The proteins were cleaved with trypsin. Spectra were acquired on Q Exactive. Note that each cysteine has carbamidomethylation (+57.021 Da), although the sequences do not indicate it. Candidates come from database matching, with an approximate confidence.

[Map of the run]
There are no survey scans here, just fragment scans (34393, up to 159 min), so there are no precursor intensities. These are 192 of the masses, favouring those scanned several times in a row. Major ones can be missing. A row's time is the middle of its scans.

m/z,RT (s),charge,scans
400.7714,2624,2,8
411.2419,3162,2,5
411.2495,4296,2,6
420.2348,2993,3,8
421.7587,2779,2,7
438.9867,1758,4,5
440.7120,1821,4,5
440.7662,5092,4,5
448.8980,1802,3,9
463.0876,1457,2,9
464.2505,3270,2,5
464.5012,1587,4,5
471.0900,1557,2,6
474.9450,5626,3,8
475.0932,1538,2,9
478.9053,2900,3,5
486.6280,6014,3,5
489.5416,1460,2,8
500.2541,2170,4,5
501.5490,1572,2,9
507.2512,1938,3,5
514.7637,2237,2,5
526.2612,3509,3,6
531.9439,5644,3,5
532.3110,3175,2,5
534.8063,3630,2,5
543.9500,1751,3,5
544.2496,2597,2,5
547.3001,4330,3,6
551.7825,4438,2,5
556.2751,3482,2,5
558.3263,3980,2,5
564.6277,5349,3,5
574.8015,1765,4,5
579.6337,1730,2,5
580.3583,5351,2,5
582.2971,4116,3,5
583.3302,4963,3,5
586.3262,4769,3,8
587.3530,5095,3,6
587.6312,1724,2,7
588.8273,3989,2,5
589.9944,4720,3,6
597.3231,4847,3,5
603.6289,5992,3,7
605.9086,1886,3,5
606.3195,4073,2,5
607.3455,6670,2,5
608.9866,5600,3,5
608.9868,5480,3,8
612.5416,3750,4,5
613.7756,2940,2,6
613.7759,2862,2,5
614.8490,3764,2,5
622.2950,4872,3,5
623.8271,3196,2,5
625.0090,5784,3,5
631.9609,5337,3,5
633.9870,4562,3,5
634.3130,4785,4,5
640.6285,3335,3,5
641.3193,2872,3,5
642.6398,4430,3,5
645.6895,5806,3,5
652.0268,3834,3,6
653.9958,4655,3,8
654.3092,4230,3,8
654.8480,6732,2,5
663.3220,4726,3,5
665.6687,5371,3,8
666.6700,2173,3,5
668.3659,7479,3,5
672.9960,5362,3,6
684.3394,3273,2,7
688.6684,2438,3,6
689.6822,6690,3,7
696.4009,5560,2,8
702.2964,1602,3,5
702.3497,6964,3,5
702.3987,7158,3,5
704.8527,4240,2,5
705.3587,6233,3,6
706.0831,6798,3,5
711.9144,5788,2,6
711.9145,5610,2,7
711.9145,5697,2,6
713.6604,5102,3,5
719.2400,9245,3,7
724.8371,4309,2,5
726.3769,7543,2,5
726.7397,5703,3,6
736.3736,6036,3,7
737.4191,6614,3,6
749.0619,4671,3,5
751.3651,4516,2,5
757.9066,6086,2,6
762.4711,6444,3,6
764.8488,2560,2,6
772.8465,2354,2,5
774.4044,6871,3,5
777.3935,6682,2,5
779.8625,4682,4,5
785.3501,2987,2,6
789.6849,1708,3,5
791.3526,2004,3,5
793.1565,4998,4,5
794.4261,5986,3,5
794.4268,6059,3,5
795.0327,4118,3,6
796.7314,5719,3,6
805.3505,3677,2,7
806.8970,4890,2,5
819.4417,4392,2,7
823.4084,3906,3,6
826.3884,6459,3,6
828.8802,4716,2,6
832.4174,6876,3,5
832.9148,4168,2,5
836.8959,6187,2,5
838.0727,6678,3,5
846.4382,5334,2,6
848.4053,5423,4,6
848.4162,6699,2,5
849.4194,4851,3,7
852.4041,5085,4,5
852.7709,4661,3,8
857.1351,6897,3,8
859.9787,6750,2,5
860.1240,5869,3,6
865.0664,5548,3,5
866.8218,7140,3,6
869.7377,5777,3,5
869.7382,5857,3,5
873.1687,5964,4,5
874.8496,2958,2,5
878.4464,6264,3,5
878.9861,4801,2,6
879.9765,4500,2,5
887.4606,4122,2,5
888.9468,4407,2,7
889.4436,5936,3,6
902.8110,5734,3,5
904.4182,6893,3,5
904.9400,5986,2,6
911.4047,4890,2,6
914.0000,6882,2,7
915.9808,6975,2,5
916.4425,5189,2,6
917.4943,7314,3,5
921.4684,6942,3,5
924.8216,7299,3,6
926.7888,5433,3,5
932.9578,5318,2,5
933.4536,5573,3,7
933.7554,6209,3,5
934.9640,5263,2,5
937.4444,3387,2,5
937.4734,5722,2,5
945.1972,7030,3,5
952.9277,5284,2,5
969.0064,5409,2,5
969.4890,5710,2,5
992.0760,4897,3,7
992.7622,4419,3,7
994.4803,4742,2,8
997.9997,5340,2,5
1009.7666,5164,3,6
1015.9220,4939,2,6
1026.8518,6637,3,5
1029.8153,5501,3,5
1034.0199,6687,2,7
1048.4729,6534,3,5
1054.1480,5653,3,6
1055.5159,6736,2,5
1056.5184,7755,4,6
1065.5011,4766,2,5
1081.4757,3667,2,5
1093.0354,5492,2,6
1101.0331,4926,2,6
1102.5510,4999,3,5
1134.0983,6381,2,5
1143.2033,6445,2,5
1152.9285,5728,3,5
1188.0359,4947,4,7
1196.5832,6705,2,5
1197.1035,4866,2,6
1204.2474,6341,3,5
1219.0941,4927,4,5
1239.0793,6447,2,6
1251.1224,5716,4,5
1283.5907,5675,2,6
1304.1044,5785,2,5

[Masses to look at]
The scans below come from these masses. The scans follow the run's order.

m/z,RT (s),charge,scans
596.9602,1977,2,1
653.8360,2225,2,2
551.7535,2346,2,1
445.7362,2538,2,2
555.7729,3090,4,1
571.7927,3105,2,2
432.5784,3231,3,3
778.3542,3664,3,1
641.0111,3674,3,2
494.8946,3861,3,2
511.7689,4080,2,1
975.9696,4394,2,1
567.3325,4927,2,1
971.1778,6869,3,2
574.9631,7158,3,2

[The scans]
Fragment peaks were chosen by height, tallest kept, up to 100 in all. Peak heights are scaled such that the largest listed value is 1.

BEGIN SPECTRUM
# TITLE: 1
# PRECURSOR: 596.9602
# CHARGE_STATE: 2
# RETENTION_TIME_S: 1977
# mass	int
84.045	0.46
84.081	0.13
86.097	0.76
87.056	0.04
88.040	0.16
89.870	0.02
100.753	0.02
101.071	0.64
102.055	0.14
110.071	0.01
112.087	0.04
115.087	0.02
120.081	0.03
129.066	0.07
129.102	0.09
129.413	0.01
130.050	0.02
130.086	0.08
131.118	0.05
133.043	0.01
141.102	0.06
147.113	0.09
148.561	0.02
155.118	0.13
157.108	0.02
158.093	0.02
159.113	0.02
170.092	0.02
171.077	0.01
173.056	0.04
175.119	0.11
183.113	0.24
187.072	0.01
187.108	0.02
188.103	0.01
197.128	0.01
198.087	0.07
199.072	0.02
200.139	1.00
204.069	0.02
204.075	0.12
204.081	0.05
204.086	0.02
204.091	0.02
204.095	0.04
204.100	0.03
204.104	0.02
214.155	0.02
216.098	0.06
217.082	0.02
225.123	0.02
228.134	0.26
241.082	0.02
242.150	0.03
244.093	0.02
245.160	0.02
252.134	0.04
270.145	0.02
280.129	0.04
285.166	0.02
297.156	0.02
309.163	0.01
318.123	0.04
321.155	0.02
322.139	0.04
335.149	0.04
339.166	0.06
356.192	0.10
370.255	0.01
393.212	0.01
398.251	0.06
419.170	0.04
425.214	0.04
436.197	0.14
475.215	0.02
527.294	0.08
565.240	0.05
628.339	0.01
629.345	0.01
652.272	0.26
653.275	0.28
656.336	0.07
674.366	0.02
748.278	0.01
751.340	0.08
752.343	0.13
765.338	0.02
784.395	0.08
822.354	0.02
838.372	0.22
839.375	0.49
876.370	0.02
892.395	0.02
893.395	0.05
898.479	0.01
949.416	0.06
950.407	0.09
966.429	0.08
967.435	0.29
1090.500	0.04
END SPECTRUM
Sequence: no peptide assigned
A peptide near this m/z would explain some peaks: RQIEEQLQECRGDK, 3+, precursor 596.96. Ions: y1 147.11, b2 285.17, b3 398.25, b4 527.29, b5 656.34, b6 784.40, y7 892.40

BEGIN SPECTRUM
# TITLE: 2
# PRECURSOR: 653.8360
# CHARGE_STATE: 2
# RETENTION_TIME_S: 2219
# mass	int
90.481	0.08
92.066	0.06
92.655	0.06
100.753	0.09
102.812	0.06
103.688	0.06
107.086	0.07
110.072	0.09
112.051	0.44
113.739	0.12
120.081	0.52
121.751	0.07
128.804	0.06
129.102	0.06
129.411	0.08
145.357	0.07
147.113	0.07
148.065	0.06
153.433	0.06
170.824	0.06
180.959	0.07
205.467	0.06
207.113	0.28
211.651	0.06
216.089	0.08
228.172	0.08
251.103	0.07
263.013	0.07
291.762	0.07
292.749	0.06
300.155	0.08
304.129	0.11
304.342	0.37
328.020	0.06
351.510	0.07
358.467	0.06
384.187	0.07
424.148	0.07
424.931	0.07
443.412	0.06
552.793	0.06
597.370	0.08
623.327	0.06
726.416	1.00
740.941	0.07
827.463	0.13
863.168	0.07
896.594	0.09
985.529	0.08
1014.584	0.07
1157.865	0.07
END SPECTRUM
Sequence: FSSSATPPSAQVK - 80%
Peak annotations:
  120.08 imm(F)
  129.10 y1-H2O
  147.11 y1
  207.11 a2
  228.17 y2-H2O
  304.13 b3-H2O
  384.19 internal PSAQ
  726.42 y7
  827.46 y8
  985.53 y10

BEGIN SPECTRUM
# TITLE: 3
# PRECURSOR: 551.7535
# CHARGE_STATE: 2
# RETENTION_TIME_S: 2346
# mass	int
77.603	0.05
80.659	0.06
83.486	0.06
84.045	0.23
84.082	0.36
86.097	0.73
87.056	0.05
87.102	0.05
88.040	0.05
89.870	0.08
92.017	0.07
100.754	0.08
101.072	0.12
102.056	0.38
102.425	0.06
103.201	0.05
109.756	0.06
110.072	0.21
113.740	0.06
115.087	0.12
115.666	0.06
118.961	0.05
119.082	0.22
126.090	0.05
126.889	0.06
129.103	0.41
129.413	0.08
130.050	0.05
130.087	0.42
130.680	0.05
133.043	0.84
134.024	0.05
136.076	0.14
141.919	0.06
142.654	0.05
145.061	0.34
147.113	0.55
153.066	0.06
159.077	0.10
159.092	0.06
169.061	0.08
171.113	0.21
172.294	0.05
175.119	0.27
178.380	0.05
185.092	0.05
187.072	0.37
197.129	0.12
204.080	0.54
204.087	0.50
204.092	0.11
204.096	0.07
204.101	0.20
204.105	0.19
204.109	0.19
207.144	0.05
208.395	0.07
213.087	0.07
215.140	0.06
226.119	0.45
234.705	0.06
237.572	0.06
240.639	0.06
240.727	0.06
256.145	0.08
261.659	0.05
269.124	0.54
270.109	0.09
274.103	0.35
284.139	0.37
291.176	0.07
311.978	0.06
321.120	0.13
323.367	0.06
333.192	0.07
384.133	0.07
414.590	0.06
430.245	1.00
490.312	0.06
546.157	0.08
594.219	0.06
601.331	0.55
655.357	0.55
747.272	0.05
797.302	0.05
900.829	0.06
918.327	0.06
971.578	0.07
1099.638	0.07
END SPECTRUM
Sequence: EGTCPQPWK - 75%
Peak annotations:
  84.05 imm(E-H2O)
  84.08 imm(K-NH3)
  101.07 imm(Q)
  102.06 a1
  129.10 y1-H2O
  130.09 y1-NH3
  133.04 imm(C(cam))
  147.11 y1
  159.08 a2
  159.09 imm(W)
  169.06 b2-H2O
  187.07 b2
  270.11 b3-H2O
  333.19 y2
  430.25 y3
  655.36 y5

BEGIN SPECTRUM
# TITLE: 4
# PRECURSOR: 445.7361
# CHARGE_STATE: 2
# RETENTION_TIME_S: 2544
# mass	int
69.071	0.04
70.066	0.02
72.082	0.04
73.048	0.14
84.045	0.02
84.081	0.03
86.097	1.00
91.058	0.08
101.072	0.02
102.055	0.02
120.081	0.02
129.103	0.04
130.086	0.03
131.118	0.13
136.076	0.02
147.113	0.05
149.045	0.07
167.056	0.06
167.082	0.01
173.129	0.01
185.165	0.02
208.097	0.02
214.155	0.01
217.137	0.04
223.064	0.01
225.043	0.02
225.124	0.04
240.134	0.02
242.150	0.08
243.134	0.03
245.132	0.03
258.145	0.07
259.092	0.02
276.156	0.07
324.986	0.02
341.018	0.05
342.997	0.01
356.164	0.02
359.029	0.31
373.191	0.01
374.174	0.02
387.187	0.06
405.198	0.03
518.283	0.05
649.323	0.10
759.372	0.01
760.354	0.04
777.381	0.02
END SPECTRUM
Sequence: IQMLEEK - 99%
Peak annotations:
  84.05 imm(E-H2O)
  84.08 imm(K-NH3)
  86.10 imm(L/I)
  101.07 imm(Q)
  102.06 imm(E)
  129.10 y1-H2O
  130.09 y1-NH3
  147.11 y1
  214.16 a2
  217.14 internal ML-CO
  225.12 b2-NH3
  242.15 b2
  243.13 internal LE
  245.13 internal ML
  258.15 y2-H2O
  259.09 internal EE
  276.16 y2
  356.16 b3-NH3
  373.19 b3
  374.17 internal MLE
  387.19 y3-H2O
  405.20 y3
  518.28 y4
  649.32 y5
  759.37 y6-H2O
  760.35 y6-NH3
  777.38 y6

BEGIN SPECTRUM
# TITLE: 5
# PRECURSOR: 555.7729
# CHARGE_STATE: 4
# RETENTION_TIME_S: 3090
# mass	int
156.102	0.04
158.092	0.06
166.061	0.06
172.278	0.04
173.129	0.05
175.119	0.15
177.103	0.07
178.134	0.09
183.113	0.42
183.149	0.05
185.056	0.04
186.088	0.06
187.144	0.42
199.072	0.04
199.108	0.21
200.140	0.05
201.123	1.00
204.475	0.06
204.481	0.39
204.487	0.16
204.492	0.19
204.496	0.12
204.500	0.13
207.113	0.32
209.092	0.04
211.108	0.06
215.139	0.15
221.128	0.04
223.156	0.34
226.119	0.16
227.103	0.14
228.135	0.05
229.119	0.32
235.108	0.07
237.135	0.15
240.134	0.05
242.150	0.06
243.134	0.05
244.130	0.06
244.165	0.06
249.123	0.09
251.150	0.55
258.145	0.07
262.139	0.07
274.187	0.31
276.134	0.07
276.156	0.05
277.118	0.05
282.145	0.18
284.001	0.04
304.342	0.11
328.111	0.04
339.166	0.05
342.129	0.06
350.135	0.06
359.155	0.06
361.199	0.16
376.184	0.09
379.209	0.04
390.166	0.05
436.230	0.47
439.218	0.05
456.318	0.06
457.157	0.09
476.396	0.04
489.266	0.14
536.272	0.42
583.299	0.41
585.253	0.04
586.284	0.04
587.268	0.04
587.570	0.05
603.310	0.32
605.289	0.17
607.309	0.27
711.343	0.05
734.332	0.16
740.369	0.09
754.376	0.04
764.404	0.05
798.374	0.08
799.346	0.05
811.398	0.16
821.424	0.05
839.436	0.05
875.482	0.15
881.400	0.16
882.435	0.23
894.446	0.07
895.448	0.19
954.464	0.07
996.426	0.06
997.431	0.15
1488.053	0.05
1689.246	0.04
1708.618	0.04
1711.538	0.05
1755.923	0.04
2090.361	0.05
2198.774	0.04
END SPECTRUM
Sequence: HLQGFPEDDKVDVHNLNDK - 99%
Peak annotations:
  223.16 a2
  244.13 y2-H2O
  251.15 b2
  262.14 y2
  342.13 internal PED
  359.16 y3-NH3
  361.20 b3-H2O
  376.18 y3
  379.21 b3
  436.23 b4
  457.16 internal PEDD
  489.27 y4
  583.30 b5
  585.25 internal PEDDK
  586.28 y5-NH3
  603.31 y5
  740.37 y6
  821.42 y7-H2O
  839.44 y7
  954.46 y8
Probably mixed in: EVAGFAPYEK, 2+, precursor 555.77. Ions: b2 229.12, y2 276.16, y3 439.22, y4 536.27, y5 607.31, y6 754.38, y7 811.40, y8 882.44

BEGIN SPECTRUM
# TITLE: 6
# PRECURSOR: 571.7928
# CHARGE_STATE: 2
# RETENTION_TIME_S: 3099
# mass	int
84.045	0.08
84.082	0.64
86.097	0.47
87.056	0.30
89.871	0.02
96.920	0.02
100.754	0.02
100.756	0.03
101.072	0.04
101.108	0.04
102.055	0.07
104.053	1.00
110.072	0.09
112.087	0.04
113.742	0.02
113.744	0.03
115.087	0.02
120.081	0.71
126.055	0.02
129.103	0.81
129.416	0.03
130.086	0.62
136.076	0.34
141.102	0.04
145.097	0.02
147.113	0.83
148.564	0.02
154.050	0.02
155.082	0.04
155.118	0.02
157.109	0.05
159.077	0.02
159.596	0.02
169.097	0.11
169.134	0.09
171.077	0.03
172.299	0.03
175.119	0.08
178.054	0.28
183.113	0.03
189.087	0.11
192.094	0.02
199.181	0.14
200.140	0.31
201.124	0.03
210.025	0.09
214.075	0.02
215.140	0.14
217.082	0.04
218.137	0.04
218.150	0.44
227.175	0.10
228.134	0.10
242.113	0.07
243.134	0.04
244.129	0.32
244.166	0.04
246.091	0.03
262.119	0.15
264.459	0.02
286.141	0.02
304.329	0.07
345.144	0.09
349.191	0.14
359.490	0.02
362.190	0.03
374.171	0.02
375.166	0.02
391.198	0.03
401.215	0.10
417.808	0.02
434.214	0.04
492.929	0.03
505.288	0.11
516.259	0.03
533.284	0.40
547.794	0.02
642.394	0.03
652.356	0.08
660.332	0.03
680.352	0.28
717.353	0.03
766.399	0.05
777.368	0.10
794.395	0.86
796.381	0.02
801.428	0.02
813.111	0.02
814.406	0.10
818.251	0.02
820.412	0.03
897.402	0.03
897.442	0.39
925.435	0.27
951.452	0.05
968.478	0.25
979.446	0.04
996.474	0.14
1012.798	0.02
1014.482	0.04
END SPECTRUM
Sequence: RYNVFNMAK - 99%
Peak annotations:
  84.08 imm(K-NH3)
  87.06 imm(N)
  101.11 imm(K)
  104.05 imm(M)
  112.09 imm(R-NH3)
  120.08 imm(F)
  129.10 y1-H2O
  130.09 y1-NH3
  136.08 imm(Y)
  147.11 y1
  200.14 y2-H2O
  201.12 y2-NH3
  218.15 y2
  246.09 internal NM
  262.12 internal FN
  349.19 y3
  434.21 b3
  505.29 a4
  516.26 b4-NH3
  533.28 b4
  652.36 a5
  680.35 b5
  766.40 a6
  777.37 b6-NH3
  794.40 b6
  897.44 a7
  925.44 b7
  968.48 a8
  979.45 b8-NH3
  996.47 b8

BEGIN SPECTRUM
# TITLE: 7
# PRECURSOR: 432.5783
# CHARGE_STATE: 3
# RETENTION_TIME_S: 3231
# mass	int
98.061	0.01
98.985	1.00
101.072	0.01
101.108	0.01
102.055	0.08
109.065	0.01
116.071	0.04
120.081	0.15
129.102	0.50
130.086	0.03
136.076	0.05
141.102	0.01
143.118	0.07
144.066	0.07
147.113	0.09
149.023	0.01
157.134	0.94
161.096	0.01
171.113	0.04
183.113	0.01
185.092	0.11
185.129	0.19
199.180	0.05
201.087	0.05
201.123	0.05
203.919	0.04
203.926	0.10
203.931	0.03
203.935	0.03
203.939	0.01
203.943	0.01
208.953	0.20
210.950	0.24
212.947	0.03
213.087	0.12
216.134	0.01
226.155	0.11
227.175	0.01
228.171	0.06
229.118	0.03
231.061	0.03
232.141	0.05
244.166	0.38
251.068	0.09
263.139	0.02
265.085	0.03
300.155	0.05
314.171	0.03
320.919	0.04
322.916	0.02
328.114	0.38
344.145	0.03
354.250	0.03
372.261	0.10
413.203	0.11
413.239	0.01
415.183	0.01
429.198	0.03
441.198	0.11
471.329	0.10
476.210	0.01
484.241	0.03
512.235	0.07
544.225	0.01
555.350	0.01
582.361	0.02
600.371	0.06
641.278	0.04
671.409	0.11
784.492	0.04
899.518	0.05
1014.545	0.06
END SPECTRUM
Sequence: ALPDDLAEVKPK - 99%
Peak annotations:
  101.11 imm(K)
  102.06 imm(E)
  129.10 y1-H2O
  130.09 y1-NH3
  147.11 y1
  157.13 a2
  185.13 b2
  226.16 y2-H2O
  244.17 y2
  300.16 internal DLA
  314.17 internal LAE
  328.11 internal PDD
  344.15 internal DDL
  354.25 y3-H2O
  372.26 y3
  413.24 internal LAEV
  415.18 internal DDLA
  429.20 internal DLAE
  441.20 internal LPDD
  471.33 y4
  484.24 a5
  512.24 b5
  582.36 y5-H2O
  600.37 y5
  641.28 internal PDDLAE
  671.41 y6
  784.49 y7
  899.52 y8
  1014.55 y9

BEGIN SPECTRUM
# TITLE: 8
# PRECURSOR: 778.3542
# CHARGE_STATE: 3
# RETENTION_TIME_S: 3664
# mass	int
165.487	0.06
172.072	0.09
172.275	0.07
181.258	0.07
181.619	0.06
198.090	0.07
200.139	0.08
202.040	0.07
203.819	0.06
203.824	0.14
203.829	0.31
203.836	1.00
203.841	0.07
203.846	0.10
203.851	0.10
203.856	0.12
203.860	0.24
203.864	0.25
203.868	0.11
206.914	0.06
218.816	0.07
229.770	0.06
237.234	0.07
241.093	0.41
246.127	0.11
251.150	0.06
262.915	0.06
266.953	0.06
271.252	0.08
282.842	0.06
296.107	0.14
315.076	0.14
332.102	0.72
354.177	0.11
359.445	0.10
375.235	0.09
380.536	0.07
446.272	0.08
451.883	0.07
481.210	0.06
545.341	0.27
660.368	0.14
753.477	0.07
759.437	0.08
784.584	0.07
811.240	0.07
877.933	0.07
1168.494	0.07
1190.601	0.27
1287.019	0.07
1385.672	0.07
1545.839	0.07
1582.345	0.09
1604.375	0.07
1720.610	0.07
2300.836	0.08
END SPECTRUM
Sequence: NGCIVCNMGHSNTEVDVASLR - 90%
Peak annotations:
  172.07 b2
  315.08 b3-NH3
  332.10 b3
  375.24 y3
  446.27 y4
  545.34 y5
  660.37 y6
  759.44 y7
  1190.60 y11

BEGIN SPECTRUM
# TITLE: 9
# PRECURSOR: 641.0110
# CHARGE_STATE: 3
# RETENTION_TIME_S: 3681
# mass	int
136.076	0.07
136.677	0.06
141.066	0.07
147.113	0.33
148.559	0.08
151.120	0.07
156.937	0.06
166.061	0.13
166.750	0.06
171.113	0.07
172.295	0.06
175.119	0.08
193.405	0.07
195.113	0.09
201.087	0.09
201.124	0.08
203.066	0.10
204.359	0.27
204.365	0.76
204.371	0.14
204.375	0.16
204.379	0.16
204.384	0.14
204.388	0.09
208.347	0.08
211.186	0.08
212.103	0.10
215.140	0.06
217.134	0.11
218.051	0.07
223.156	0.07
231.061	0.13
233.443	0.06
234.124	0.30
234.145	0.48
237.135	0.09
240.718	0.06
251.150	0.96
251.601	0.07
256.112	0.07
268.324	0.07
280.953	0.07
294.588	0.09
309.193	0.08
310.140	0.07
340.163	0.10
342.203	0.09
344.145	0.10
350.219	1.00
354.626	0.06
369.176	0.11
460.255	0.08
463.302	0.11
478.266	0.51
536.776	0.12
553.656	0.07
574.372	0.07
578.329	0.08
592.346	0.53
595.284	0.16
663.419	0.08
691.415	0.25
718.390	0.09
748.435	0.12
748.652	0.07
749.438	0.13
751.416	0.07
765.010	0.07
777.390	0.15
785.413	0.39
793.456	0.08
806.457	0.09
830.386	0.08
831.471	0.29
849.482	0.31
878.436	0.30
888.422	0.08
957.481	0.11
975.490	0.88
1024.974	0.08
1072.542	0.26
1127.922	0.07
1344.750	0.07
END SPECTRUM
Sequence: LHVIEVGTPPTGNQPFSK - 99%
Peak annotations:
  147.11 y1
  195.11 internal PP
  223.16 a2
  234.15 y2
  237.14 internal HV
  251.15 b2
  340.16 internal NQP
  342.20 internal VIE
  350.22 b3
  460.26 y4-H2O
  463.30 b4
  478.27 y4
  536.78 y10^2
  592.35 b5
  595.28 internal PPTGNQ
  663.42 a6
  691.42 b6
  748.44 b7
  777.39 y7
  831.47 b8-H2O
  849.48 b8
  878.44 y8
  957.48 y9-H2O
  975.49 y9
  1072.54 y10

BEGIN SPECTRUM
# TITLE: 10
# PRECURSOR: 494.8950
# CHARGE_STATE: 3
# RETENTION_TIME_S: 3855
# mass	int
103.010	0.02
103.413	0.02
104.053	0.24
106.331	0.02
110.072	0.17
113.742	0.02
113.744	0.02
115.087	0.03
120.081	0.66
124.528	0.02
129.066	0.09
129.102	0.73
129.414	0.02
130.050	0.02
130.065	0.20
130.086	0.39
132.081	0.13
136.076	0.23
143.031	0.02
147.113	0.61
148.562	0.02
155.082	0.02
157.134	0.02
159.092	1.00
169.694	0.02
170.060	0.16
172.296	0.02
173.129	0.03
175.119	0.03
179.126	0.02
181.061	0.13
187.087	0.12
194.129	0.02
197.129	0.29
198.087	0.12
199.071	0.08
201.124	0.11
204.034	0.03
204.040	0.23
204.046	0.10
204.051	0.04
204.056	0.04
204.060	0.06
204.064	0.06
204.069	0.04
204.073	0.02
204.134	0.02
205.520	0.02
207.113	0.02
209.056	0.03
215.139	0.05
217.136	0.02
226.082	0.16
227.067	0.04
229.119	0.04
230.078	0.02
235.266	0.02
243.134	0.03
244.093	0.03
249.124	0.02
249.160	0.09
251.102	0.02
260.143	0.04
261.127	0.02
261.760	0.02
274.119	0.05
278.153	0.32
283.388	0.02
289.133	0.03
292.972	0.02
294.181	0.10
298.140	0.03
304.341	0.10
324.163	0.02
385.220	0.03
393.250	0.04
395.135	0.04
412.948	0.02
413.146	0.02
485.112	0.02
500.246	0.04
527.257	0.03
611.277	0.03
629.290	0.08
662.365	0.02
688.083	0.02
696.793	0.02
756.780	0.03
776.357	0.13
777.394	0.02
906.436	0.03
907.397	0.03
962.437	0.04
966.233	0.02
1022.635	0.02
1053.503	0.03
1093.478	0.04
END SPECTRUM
Sequence: QDWFEDRVEMK - 99%
Peak annotations:
  104.05 imm(M)
  120.08 imm(F)
  129.10 y1-H2O
  130.09 y1-NH3
  147.11 y1
  159.09 imm(W)
  201.12 internal VE-CO
  226.08 b2-H2O
  227.07 b2-NH3
  229.12 internal VE
  244.09 b2
  260.14 y2-H2O
  261.13 y2-NH3
  278.15 y2
  385.22 internal RVE
  413.15 b3-NH3
  500.25 internal EDRV
  527.26 y8^2
  662.37 y5
  777.39 y6
  906.44 y7
  1053.50 y8

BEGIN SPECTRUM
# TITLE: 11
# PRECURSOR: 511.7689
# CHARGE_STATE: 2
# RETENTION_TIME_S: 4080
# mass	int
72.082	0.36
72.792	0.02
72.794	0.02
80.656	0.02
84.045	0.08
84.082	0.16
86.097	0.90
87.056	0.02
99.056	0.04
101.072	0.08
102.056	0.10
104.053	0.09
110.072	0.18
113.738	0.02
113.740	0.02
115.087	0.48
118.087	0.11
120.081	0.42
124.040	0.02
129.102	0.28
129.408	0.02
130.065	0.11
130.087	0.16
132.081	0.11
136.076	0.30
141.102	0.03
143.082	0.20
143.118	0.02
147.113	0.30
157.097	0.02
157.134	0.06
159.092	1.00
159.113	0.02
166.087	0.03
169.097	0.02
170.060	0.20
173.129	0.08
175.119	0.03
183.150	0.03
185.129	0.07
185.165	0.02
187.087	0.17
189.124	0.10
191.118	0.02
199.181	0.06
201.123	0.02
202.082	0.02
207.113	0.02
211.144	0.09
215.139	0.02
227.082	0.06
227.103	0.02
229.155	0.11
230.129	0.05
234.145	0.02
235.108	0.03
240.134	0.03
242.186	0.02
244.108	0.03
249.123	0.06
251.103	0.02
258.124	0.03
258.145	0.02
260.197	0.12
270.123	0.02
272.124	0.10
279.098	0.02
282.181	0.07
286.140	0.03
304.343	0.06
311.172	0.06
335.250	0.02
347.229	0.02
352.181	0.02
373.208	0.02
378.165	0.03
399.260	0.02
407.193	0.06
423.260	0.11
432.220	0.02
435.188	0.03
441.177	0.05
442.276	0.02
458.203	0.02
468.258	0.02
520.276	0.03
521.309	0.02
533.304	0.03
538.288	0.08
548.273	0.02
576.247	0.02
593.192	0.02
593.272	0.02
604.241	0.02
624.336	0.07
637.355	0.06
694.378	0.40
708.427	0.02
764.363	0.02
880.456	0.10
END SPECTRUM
Sequence: AAWGVDYLK - 99%
Peak annotations:
  72.08 imm(V)
  84.08 imm(K-NH3)
  86.10 imm(L/I)
  115.09 a2
  129.10 y1-H2O
  130.09 y1-NH3
  136.08 imm(Y)
  143.08 b2
  147.11 y1
  157.10 internal GV
  159.09 imm(W)
  230.13 internal AW-CO
  242.19 y2-H2O
  244.11 internal WG
  251.10 internal DY-CO
  258.12 internal AW
  260.20 y2
  272.12 internal GVD
  279.10 internal DY
  378.17 internal VDY
  423.26 y3
  432.22 y7-NH3^2
  435.19 internal GVDY
  458.20 internal WGVD
  520.28 y4-H2O
  538.29 y4
  637.36 y5
  694.38 y6
  880.46 y7

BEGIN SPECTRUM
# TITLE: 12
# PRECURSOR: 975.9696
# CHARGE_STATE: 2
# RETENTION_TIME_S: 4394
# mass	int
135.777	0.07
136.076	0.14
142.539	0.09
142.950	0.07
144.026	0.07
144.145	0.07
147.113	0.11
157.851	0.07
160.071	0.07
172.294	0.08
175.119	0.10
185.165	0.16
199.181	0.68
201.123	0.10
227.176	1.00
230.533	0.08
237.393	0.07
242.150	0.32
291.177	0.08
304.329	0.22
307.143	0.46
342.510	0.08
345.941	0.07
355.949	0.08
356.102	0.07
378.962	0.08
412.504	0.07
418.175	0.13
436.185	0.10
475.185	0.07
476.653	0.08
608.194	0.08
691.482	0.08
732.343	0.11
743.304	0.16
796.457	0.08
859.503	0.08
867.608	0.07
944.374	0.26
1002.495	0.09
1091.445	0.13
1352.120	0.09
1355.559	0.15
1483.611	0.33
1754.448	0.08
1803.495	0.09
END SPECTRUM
Sequence: LLIQGATYFNSGSYECK - 99%
Peak annotations:
  136.08 imm(Y)
  147.11 y1
  199.18 a2
  227.18 b2
  242.15 internal IQ
  307.14 y2
  418.18 y3-H2O
  436.19 y3
  743.30 y6
  944.37 y8
  1091.45 y9
  1355.56 y11
  1483.61 y13

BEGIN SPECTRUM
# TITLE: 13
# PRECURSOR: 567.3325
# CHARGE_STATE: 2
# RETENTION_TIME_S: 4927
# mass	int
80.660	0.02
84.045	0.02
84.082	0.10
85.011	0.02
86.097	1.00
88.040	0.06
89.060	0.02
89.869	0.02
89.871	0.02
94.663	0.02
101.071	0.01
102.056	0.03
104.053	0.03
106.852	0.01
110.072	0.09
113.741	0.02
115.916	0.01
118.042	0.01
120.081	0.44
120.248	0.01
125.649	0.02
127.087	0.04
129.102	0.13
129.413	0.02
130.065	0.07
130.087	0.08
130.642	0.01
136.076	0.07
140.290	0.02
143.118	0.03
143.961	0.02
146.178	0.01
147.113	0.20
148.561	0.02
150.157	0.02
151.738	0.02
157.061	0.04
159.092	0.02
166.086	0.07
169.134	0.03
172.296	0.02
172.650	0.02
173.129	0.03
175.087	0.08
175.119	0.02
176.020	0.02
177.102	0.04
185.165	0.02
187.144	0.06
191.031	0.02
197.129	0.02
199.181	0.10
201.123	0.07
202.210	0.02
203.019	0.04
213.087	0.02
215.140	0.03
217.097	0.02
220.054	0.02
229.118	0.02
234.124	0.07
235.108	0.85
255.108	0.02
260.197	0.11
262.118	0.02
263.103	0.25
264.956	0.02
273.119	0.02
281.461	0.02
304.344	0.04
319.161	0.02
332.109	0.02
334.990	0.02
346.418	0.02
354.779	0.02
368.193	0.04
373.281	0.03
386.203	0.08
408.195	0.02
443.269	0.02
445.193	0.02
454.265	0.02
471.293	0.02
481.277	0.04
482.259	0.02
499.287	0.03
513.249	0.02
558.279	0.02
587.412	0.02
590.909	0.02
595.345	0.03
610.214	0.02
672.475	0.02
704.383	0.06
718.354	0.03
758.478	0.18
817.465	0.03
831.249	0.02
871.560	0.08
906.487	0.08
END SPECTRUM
Sequence: DFLGNTLIIK - 99%
Peak annotations:
  84.08 imm(K-NH3)
  86.10 imm(L/I)
  88.04 a1
  120.08 imm(F)
  129.10 y1-H2O
  130.09 y1-NH3
  147.11 y1
  187.14 internal TL-CO
  197.13 internal TL-H2O
  215.14 internal TL
  235.11 a2
  255.11 internal GNT-H2O
  260.20 y2
  263.10 b2
  273.12 internal GNT
  373.28 y3
  386.20 internal LGNT
  587.41 y5
  758.48 y7
  871.56 y8

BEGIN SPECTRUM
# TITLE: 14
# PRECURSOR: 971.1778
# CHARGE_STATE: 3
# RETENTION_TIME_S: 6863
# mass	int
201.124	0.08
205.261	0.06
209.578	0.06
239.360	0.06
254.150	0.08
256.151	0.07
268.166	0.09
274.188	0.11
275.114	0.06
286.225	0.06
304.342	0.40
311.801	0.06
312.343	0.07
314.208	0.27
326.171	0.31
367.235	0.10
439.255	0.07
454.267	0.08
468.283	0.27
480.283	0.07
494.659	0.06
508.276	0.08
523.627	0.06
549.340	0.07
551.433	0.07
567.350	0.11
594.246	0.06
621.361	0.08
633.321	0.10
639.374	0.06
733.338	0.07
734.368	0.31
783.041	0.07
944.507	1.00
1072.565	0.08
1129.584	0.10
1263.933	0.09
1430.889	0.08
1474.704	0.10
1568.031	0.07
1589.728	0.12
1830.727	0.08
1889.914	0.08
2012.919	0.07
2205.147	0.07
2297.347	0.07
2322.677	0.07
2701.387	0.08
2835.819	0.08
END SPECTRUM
Sequence: SILATVPDLISLVDEDTGQPITTEEVR - 90%
Peak annotations:
  201.12 b2
  274.19 y2
  314.21 b3
  326.17 internal PDL
  367.24 b4-H2O
  439.26 internal PDLI
  468.28 b5-H2O
  567.35 b6-H2O
  633.32 y5
  639.37 internal PDLISL
  734.37 y6
  944.51 y8
  1072.57 y9
  1129.58 y10
  1474.70 y13
  1589.73 y14

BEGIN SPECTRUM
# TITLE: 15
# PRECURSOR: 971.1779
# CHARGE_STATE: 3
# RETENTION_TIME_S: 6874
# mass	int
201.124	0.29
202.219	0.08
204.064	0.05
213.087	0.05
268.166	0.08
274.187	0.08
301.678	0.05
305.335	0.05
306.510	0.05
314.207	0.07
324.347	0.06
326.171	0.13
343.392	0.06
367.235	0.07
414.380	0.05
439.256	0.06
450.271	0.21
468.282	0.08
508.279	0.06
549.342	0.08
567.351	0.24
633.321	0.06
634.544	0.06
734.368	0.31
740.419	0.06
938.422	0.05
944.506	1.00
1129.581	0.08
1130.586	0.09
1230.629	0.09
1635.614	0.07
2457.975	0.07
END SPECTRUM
Same precursor as scan 14 and at about the same time. Recurring here: that scan's b2, b3, y2, y5, y6, y8 and y10.
Sequence: SILATVPDLISLVDEDTGQPITTEEVR - 90%
Peak annotations:
  201.12 b2
  213.09 internal PD
  274.19 y2
  314.21 b3
  326.17 internal PDL
  367.24 b4-H2O
  439.26 internal PDLI
  468.28 b5-H2O
  567.35 b6-H2O
  633.32 y5
  734.37 y6
  944.51 y8
  1129.58 y10
  1130.59 y10 isotope
  1230.63 y11

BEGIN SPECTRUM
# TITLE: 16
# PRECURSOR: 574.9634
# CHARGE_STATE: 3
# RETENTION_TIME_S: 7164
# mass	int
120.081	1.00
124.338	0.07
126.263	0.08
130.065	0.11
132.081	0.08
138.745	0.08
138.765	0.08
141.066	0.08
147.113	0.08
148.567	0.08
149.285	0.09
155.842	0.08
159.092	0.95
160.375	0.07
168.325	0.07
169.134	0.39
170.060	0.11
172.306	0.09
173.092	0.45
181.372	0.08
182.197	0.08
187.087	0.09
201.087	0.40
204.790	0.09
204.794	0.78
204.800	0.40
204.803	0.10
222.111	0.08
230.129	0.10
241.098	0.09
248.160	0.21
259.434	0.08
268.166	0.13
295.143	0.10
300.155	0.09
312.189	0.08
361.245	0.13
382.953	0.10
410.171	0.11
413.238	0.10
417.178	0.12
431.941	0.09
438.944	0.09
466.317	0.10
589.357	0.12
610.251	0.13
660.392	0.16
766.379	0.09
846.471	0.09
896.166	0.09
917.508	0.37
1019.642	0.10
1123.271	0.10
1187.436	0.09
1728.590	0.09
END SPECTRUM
Sequence: AEFFDPVAWADLLTK - 99%
Peak annotations:
  120.08 imm(F)
  147.11 y1
  159.09 imm(W)
  173.09 a2
  201.09 b2
  248.16 y2
  268.17 internal PVA
  295.14 internal FF
  300.16 internal ADL
  361.25 y3
  410.17 internal FFD
  413.24 internal ADLL
  589.36 y5
  610.25 b5
  660.39 y6
  846.47 y7
  917.51 y8

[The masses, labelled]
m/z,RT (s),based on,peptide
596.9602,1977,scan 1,no label
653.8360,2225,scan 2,FSSSATPPSAQVK (uncertain)
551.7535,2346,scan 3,EGTCPQPWK (uncertain)
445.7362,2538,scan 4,IQMLEEK
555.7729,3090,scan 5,HLQGFPEDDKVDVHNLNDK
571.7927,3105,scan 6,RYNVFNMAK
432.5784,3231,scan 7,ALPDDLAEVKPK
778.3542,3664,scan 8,NGCIVCNMGHSNTEVDVASLR
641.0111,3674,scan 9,LHVIEVGTPPTGNQPFSK
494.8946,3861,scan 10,QDWFEDRVEMK
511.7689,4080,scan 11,AAWGVDYLK
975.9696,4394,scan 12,LLIQGATYFNSGSYECK
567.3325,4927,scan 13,DFLGNTLIIK
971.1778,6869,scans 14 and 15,SILATVPDLISLVDEDTGQPITTEEVR
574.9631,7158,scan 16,AEFFDPVAWADLLTK